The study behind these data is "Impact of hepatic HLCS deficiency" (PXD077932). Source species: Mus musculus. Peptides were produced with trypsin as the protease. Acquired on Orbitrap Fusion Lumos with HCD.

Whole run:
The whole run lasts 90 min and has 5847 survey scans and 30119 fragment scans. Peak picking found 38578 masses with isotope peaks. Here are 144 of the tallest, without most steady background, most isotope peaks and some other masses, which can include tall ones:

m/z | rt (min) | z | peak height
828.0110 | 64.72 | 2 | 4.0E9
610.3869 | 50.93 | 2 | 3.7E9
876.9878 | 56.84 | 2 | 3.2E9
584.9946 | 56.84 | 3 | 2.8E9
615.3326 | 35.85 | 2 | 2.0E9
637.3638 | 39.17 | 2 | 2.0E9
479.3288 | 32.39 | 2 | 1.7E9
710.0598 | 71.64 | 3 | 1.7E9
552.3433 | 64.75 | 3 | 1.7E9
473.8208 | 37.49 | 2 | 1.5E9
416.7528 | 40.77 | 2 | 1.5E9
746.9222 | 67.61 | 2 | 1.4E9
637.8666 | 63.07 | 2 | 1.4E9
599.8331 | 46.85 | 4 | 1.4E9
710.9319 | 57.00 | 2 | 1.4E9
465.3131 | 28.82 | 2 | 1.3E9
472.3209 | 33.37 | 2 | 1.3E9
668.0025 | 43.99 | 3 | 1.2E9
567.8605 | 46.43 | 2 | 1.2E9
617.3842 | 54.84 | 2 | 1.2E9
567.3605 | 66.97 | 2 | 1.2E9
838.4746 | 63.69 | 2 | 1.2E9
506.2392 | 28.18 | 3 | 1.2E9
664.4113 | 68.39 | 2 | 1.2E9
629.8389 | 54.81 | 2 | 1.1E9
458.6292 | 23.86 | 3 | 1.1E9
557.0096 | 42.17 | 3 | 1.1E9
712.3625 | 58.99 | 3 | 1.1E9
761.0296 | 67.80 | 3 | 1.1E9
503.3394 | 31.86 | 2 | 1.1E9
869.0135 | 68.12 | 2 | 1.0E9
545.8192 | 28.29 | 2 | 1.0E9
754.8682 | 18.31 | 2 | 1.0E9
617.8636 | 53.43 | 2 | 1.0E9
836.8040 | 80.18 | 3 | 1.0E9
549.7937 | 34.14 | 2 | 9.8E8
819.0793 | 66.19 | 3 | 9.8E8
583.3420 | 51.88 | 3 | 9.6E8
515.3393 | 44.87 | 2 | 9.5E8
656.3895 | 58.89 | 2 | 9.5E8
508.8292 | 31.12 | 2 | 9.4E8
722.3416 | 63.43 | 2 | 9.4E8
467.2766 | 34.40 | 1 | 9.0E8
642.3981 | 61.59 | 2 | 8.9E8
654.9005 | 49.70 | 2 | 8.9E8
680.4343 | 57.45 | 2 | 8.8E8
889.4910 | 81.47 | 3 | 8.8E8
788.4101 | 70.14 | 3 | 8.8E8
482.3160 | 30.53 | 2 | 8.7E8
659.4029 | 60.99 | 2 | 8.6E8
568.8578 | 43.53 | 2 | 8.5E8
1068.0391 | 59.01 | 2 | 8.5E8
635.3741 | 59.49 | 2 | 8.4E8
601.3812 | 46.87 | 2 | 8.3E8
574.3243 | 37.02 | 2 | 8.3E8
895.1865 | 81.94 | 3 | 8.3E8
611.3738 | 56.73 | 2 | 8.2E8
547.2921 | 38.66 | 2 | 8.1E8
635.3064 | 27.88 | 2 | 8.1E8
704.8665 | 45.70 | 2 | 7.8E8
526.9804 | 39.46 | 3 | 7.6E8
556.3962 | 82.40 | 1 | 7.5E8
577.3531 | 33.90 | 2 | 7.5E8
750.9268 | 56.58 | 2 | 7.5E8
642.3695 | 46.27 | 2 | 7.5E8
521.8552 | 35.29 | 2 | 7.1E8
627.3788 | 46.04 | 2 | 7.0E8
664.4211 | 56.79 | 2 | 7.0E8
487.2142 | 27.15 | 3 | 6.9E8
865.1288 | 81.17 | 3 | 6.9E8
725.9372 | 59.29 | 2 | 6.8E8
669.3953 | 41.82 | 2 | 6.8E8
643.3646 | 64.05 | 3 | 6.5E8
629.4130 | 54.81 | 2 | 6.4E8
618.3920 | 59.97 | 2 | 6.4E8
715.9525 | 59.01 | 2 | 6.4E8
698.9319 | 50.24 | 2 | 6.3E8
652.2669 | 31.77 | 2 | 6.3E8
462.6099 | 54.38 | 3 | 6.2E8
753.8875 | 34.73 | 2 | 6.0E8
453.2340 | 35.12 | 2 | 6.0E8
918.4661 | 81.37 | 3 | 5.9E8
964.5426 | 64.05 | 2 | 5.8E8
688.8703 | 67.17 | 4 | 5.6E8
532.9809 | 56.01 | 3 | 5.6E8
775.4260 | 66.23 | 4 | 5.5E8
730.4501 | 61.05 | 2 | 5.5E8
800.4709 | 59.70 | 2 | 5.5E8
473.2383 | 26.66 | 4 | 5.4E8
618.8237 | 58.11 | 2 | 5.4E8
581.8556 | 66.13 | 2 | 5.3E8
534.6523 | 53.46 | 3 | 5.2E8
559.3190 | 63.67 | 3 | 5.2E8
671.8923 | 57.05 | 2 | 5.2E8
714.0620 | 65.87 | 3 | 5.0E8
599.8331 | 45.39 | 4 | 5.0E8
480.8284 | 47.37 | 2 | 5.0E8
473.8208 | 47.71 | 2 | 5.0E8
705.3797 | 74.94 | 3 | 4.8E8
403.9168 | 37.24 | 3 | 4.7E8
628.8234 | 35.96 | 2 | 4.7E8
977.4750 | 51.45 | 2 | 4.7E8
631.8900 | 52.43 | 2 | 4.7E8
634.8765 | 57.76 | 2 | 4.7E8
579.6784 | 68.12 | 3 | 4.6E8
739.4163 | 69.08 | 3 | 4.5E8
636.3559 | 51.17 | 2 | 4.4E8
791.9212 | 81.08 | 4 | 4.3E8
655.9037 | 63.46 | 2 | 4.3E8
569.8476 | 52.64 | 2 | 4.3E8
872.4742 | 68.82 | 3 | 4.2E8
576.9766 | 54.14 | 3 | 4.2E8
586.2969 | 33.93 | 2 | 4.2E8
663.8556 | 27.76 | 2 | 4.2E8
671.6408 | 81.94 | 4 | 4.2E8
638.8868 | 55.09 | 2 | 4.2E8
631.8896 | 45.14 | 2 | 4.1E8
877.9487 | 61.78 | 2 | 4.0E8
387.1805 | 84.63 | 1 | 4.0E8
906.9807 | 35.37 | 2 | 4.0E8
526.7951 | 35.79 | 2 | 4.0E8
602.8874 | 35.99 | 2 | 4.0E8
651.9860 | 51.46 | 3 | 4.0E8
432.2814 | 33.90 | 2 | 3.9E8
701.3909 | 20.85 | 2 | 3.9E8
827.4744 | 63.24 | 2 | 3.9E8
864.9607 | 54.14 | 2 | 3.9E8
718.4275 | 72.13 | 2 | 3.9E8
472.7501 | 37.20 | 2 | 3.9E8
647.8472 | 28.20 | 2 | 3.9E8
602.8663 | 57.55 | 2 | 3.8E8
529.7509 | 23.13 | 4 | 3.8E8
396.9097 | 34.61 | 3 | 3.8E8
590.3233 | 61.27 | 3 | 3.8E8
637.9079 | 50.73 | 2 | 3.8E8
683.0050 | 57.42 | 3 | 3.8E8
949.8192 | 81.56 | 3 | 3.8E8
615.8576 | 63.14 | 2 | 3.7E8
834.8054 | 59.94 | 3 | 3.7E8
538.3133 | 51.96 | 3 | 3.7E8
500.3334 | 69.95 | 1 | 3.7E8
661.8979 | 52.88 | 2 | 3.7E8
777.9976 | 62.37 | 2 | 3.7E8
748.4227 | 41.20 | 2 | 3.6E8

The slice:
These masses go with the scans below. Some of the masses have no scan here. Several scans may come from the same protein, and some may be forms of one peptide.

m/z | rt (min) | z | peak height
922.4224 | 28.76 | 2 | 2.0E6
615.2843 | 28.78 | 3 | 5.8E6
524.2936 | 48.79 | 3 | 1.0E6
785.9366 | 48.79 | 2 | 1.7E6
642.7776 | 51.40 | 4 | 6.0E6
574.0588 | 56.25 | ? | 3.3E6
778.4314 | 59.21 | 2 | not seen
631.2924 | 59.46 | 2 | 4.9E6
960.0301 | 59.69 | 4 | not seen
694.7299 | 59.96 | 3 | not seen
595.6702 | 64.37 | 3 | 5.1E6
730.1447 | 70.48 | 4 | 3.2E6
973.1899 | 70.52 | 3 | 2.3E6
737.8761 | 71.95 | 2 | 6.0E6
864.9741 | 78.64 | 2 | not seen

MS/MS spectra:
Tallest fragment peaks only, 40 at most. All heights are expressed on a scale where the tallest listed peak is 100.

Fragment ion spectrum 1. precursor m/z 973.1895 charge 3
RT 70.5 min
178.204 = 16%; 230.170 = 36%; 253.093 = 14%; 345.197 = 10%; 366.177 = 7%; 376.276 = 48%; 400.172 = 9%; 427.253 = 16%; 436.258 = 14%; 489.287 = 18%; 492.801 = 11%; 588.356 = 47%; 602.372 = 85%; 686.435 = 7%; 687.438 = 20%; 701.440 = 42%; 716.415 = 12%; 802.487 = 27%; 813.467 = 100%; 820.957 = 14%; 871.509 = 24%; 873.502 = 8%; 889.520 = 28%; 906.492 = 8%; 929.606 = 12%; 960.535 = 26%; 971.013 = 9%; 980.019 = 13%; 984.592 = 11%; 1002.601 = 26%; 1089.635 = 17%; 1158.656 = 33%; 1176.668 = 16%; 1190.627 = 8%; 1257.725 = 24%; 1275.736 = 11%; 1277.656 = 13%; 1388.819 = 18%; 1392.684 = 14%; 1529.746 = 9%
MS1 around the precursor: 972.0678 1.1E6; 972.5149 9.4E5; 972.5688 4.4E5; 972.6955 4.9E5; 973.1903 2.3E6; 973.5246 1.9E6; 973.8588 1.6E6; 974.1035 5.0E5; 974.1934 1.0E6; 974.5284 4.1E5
Assignments:
813.47  y5
602.37  y3
376.28  y1
588.36  b4
701.44  b5
230.17  whole tag
1158.66  b10-H2O
889.52  b7
802.49  b6
960.54  y6
1002.60  b8
871.51  b7-H2O
1257.73  b11-H2O
1388.82  b12
489.29  b3
1089.64  b9
1176.67  b10
253.09  int(HD)
1392.68  y10
820.96  b14^2
1277.66  y9
716.42  y4
1275.74  b11
984.59  b8-H2O
1529.75  y11
1190.63  y8
366.18  int(LHD)
Candidate: (tmt)-GTTVITSLSSVLHDSTEFPNPEK(tmt)
Certainty: firm, 99%
Lower-ranked matches: none close
Protein: Cytochrome P450 2C37 (Cyp2c37, P56654)

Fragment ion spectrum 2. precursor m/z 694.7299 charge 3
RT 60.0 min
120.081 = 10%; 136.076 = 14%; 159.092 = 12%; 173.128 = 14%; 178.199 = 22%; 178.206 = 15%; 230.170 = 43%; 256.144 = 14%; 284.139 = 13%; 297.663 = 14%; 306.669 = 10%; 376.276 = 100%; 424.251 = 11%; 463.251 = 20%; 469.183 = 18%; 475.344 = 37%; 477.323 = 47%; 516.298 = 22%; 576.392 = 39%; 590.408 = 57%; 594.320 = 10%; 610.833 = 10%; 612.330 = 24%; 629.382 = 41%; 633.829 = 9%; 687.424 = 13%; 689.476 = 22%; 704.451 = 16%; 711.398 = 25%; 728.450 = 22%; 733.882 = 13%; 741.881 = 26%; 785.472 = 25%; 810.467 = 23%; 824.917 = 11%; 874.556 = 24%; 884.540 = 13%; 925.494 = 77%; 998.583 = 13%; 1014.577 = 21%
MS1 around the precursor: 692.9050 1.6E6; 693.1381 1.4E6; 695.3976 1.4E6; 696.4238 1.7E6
Assignments:
376.28  y1
925.49  b7
590.41  y3
477.32  y2
230.17  whole tag
711.40  b5
874.56  y6
612.33  b4
810.47  b6
689.48  y4
463.25  b7^2
297.66  b4-H2O^2
256.14  b3^2
284.14  int(PW)
159.09  Imm-W
424.25  b2
594.32  b4-H2O
306.67  b4^2
Candidate: (tmt)-GHSTVVDPWGQVLTK(tmt)
Certainty: firm, 99%
Lower-ranked matches: none close
Protein: Omega-amidase NIT2 (Nit2, Q9JHW2)

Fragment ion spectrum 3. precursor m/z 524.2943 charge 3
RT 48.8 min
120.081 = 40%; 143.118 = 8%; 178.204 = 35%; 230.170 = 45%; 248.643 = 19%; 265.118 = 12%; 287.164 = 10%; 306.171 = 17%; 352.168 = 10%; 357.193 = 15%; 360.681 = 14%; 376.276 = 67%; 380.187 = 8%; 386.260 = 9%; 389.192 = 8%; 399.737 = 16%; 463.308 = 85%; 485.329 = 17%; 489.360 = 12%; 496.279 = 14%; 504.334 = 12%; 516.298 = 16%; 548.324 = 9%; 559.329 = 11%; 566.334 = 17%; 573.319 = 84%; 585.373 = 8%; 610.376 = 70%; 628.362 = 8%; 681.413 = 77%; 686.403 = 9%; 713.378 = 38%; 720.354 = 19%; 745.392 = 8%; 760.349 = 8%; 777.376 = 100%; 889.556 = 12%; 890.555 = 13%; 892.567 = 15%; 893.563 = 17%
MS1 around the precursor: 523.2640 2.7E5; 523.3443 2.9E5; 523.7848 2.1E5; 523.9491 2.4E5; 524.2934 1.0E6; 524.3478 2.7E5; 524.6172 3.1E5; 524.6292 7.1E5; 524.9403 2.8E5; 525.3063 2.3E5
Assignments:
777.38  b6
463.31  y2
573.32  b4
681.41  y4
610.38  y3
376.28  y1
230.17  whole tag
120.08  Imm-F
713.38  b6-CH4SO
720.35  b5
516.30  b3
760.35  b6-NH3
Candidate: (tmt)-ATNGM(ox)GLAFSK(tmt)
Certainty: firm, 99%
Lower-ranked matches: none close
Protein: Cytochrome P450 2C37 (Cyp2c37, P56654)

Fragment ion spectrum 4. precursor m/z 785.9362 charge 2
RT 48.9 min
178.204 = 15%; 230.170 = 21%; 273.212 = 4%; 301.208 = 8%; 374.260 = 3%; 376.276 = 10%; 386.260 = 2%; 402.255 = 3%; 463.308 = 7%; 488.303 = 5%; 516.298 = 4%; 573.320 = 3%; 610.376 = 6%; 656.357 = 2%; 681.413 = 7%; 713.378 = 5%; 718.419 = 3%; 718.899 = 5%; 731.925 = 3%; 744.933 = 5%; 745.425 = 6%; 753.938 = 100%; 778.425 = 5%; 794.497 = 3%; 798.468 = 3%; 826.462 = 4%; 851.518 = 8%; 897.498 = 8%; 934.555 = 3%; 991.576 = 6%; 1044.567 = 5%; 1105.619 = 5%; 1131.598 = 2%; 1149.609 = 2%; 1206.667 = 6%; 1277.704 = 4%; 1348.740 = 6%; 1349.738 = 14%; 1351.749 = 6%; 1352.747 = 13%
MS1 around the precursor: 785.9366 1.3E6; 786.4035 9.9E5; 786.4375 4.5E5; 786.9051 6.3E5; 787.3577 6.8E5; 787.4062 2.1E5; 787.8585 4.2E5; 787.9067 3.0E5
Same neutral mass as scan 3, in a different charge state and at about the same time. The peaks in common include scan 3's b3, b4, y1, y2, y3 and y4.
Assignments:
753.94  precursor-CH4SO^2
230.17  whole tag
376.28  y1
301.21  b1
851.52  y6
897.50  b8-CH4SO
681.41  y4
463.31  y2
610.38  y3
1206.67  y10-CH4SO
991.58  y8-CH4SO
1105.62  y9-CH4SO
713.38  b6-CH4SO
1044.57  b9-CH4SO
488.30  a3
826.46  b7-CH4SO
273.21  a1
516.30  b3
573.32  b4
402.26  b2
934.56  y7-CH4SO
794.50  y5
374.26  a2
1131.60  b10-CH4SO
656.36  b5-CH4SO
Candidate: (tmt)-ATNGM(ox)GLAFSK(tmt)
Certainty: firm, 99%
Lower-ranked matches: none close
Protein: Cytochrome P450 2C37 (Cyp2c37, P56654)

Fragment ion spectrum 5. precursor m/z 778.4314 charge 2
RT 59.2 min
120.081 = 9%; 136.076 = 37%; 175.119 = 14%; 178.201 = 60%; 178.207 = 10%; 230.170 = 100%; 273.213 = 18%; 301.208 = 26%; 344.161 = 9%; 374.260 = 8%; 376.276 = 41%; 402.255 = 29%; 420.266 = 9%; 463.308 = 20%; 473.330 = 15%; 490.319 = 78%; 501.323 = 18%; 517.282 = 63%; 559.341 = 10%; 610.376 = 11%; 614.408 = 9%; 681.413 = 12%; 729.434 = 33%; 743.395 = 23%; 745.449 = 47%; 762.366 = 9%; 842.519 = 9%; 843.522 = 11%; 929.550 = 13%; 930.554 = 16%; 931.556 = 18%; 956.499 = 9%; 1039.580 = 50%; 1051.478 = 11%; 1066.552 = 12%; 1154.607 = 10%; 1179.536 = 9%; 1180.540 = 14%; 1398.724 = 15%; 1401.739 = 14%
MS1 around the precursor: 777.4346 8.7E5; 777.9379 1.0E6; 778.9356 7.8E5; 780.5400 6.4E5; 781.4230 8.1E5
Compared with scan 4, this peptide measures about 15.01 Da lighter. Recurring here: scan 4's b1, b2, y1, y2, y3 and y4.
Assignments:
230.17  whole tag
517.28  b3
1039.58  y8
376.28  y1
402.26  b2
301.21  b1
463.31  y2
273.21  a1
681.41  y4
610.38  y3
1154.61  y9
120.08  Imm-F
762.37  b6
374.26  a2
Candidate: (tmt)-ATN(deam)GMGLAFSK(tmt)
Certainty: firm, 99%
Lower-ranked matches: none close
Protein: Cytochrome P450 2C37 (Cyp2c37, P56654)

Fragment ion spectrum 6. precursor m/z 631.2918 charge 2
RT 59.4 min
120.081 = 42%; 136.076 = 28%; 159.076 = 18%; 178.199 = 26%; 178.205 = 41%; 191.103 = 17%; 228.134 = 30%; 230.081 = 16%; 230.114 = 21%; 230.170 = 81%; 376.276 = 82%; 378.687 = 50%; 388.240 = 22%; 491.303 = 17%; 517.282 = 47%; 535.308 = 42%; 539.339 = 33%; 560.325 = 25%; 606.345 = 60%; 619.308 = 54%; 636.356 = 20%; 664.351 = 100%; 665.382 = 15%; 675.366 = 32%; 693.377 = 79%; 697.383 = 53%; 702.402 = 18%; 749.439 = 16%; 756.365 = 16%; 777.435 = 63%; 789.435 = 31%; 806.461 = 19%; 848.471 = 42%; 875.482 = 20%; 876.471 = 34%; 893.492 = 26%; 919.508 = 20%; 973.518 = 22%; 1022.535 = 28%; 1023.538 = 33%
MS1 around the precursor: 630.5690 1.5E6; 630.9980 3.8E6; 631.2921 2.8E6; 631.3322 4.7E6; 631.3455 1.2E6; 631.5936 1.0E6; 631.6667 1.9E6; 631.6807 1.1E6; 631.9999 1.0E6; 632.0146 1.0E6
Assignments:
619.31  y6-H2O
120.08  Imm-F
228.13  b2
136.08  Imm-Y
230.11  y3-H2O
191.10  y2
Candidate: VQYM(ox)SFLEGTA
Certainty: tentative, 45%
Lower-ranked matches: none close
Protein: Acireductone dioxygenase (Adi1, Q99JT9), if the peptide is right

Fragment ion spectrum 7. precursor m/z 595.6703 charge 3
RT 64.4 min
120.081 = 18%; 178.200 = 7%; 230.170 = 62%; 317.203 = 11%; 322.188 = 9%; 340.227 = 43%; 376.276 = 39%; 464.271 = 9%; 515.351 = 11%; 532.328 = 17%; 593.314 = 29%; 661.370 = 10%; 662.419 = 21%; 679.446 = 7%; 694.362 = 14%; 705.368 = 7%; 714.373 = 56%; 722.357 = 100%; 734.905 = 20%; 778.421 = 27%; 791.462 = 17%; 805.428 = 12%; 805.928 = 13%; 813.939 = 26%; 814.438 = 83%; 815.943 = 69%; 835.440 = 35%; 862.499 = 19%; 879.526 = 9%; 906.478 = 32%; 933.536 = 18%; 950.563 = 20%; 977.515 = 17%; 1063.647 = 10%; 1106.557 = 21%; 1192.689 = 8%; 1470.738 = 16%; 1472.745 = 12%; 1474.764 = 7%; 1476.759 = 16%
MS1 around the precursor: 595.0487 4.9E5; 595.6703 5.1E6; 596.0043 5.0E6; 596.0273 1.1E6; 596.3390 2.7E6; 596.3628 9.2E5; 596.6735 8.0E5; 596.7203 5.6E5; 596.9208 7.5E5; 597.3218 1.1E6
Assignments:
722.36  b4
230.17  whole tag
340.23  y3^2
376.28  y1
835.44  b5
906.48  b6
593.31  b3
662.42  y3-NH3
1106.56  b8
734.91  y10^2
950.56  y6
862.50  y5-NH3
933.54  y6-NH3
120.08  Imm-F
977.52  b7
791.46  y4-NH3
532.33  y7^2
694.36  a4
515.35  y2-NH3
317.20  b1
661.37  y9^2
1063.65  y7
464.27  b2
879.53  y5
1192.69  y8
679.45  y3
705.37  b10^2
Candidate: (tmt)-SFEEIAAEFRK(tmt)
Certainty: firm, 99%
Lower-ranked matches: none close
Protein: Solute carrier family 2, facilitated glucose transporter member 2 (Slc2a2, P14246)

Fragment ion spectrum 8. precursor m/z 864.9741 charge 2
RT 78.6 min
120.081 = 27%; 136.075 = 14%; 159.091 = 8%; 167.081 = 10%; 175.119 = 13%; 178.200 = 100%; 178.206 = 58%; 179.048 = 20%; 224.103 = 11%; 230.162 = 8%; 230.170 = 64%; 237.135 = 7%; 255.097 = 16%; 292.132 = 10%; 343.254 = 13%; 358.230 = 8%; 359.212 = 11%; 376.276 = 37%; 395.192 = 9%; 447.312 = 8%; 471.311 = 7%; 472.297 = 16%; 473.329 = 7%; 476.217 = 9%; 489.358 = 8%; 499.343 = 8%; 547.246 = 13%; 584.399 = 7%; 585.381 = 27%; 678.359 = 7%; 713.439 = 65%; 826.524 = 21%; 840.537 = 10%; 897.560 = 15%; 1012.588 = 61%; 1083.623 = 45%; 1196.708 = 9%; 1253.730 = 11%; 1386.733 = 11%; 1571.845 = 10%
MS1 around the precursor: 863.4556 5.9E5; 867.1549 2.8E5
Assignments:
713.44  b4
230.17  whole tag
1012.59  b7
1083.62  b8
585.38  b3
826.52  b5
179.05  y1
472.30  b2
897.56  b6
1253.73  b10
359.21  b1
292.13  y2
1196.71  b9
476.22  y4
Candidate: (tmt)-ELLQLADALGPSIC(cam)
Certainty: firm, 99%
Lower-ranked matches: none close
Protein: Uridine 5'-monophosphate synthase (Umps, P13439)

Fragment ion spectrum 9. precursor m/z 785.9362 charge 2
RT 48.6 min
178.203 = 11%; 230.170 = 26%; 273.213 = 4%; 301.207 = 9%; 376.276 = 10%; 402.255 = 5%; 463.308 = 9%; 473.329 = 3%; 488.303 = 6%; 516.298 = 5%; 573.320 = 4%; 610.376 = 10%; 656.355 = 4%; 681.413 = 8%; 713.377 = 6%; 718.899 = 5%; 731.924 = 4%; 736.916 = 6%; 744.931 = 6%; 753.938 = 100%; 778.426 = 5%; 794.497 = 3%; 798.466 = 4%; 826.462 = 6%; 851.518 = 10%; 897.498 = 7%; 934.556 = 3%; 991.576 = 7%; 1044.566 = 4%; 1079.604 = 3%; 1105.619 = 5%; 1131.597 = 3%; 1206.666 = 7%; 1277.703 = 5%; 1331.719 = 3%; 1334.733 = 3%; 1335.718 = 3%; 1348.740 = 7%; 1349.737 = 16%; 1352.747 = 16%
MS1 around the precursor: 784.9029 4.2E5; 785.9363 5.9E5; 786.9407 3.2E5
Same precursor as scan 4 and at about the same time. The peaks in common include that scan's b3, b4, y1, y2, y3, y4, y5 and y6.
Assignments:
753.94  precursor-CH4SO^2
230.17  whole tag
851.52  y6
610.38  y3
376.28  y1
301.21  b1
463.31  y2
681.41  y4
1206.67  y10-CH4SO
897.50  b8-CH4SO
991.58  y8-CH4SO
826.46  b7-CH4SO
488.30  a3
713.38  b6-CH4SO
516.30  b3
1105.62  y9-CH4SO
402.26  b2
1044.57  b9-CH4SO
273.21  a1
573.32  b4
656.36  b5-CH4SO
934.56  y7-CH4SO
794.50  y5
1131.60  b10-CH4SO
Candidate: (tmt)-ATNGM(ox)GLAFSK(tmt)
Certainty: firm, 99%
Lower-ranked matches: none close
Protein: Cytochrome P450 2C37 (Cyp2c37, P56654)

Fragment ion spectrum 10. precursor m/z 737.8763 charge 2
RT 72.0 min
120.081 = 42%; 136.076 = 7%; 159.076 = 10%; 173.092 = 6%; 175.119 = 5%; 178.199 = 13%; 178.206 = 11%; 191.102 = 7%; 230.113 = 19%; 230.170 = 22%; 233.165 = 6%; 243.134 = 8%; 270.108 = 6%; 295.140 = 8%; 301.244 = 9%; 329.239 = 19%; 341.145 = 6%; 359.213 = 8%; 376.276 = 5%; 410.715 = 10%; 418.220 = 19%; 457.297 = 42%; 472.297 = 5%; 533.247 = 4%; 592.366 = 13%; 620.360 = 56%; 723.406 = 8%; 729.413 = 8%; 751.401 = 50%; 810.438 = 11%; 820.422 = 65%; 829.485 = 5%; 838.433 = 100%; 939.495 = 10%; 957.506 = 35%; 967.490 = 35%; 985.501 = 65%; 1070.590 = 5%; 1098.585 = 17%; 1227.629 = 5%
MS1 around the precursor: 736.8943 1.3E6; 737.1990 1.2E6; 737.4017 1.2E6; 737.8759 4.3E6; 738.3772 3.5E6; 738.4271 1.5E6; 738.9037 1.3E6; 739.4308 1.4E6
Assignments:
838.43  b5
820.42  b5-H2O
985.50  b6
620.36  b3
751.40  b4
120.08  Imm-F
457.30  b2
957.51  a6
967.49  b6-H2O
230.17  whole tag
230.11  y3-H2O
329.24  b1
1098.59  b7
592.37  a3
810.44  a5
159.08  int(GT)
301.24  a1
723.41  a4
243.13  int(LE)
191.10  y2
136.08  Imm-Y
173.09  y2-H2O
1070.59  a7
1227.63  b8
Candidate: (tmt)-VQYMSFLEGTA
Certainty: firm, 99%
Lower-ranked matches: none close
Protein: Acireductone dioxygenase (Adi1, Q99JT9)

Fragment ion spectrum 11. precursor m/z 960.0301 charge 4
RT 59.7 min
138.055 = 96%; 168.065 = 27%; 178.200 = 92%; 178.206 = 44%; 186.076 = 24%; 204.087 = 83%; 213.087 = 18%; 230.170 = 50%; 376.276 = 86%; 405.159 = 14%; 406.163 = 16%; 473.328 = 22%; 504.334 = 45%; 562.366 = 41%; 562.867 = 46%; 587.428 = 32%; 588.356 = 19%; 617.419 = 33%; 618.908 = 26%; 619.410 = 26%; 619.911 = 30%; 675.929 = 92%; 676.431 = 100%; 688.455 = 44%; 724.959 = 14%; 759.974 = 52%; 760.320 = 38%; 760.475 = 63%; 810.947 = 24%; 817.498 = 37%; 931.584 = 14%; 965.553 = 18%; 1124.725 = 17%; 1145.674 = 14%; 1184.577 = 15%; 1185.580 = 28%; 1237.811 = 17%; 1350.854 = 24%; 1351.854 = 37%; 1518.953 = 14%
Assignments:
676.43  b8^2
376.28  y1
760.48  b10^2
562.87  b6^2
504.33  y2
688.46  y4
817.50  y5
1351.85  b8
617.42  y3
587.43  b1
619.91  b7^2+i
619.41  b7^2
810.95  y13^2
965.55  b15-NH3^2
1237.81  b7
1124.73  b6
1145.67  y8
724.96  b9^2
Candidate: (tmt)-K(tmt)PTPIQ(deam)LNPAPDGSAVNGTSSAETNLEALQK(tmt)
Certainty: good, 85%
Lower-ranked matches: none close
Protein: Dual specificity mitogen-activated protein kinase kinase 1 (Map2k1, P31938)

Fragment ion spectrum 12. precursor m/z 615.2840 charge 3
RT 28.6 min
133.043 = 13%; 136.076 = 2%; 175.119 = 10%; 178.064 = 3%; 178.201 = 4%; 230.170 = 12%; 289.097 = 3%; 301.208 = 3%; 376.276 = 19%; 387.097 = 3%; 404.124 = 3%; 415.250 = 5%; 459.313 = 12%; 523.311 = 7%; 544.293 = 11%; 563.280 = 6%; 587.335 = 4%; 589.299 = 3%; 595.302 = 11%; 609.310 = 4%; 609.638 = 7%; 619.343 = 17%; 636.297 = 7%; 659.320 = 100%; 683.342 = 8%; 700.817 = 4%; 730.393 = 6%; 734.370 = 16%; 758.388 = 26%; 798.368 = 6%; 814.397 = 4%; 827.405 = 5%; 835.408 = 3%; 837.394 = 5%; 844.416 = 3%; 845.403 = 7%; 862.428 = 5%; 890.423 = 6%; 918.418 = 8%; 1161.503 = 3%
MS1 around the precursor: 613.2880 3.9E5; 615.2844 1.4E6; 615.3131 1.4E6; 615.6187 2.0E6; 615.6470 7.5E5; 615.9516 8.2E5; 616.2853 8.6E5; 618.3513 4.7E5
Assignments:
659.32  b4
758.39  b5
376.28  y1
619.34  y3-CH4SO
734.37  y4-CH4SO
133.04  Imm-C(cam)
459.31  y2-CH4SO
230.17  whole tag
544.29  b3
683.34  y3
918.42  b6
523.31  y2
890.42  a6
730.39  a5
798.37  y4
415.25  b2
862.43  y5-CH4SO
404.12  int(C(cam)QD)
301.21  b1
289.10  int(C(cam)Q)
1161.50  b8
Candidate: (tmt)-ANEDVC(cam)QDC(cam)M(ox)K(tmt)
Certainty: firm, 99%
Lower-ranked matches: none close
Protein: Prosaposin (Psap, Q61207)

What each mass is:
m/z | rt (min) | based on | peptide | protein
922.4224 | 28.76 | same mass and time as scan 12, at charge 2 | (tmt)-ANEDVC(cam)QDC(cam)M(ox)K(tmt) | Psap
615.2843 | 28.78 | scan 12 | (tmt)-ANEDVC(cam)QDC(cam)M(ox)K(tmt) | Psap
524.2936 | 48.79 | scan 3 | (tmt)-ATNGM(ox)GLAFSK(tmt) | Cyp2c37
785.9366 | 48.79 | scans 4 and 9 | (tmt)-ATNGM(ox)GLAFSK(tmt) | Cyp2c37
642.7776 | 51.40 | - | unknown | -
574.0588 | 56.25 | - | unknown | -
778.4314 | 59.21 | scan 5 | (tmt)-ATN(deam)GMGLAFSK(tmt) | Cyp2c37
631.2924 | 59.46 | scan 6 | VQYM(ox)SFLEGTA (only a guess) | Adi1, if the peptide is right
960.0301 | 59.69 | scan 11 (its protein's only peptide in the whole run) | (tmt)-K(tmt)PTPIQ(deam)LNPAPDGSAVNGTSSAETNLEALQK(tmt) | Map2k1 (rests on one peptide)
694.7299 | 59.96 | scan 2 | (tmt)-GHSTVVDPWGQVLTK(tmt) | Nit2
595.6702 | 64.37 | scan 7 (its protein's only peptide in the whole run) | (tmt)-SFEEIAAEFRK(tmt) | Slc2a2 (rests on one peptide)
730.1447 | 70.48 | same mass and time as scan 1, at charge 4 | (tmt)-GTTVITSLSSVLHDSTEFPNPEK(tmt) | Cyp2c37
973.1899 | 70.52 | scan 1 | (tmt)-GTTVITSLSSVLHDSTEFPNPEK(tmt) | Cyp2c37
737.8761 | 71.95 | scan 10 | (tmt)-VQYMSFLEGTA | Adi1
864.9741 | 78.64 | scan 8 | (tmt)-ELLQLADALGPSIC(cam) | Umps

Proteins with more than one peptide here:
- Scans 1, 3, 4, 5 and 9: 2 peptides of Cytochrome P450 2C37 (Cyp2c37, P56654). These scans cover residues 106-116 and 384-406 of its 490 residues.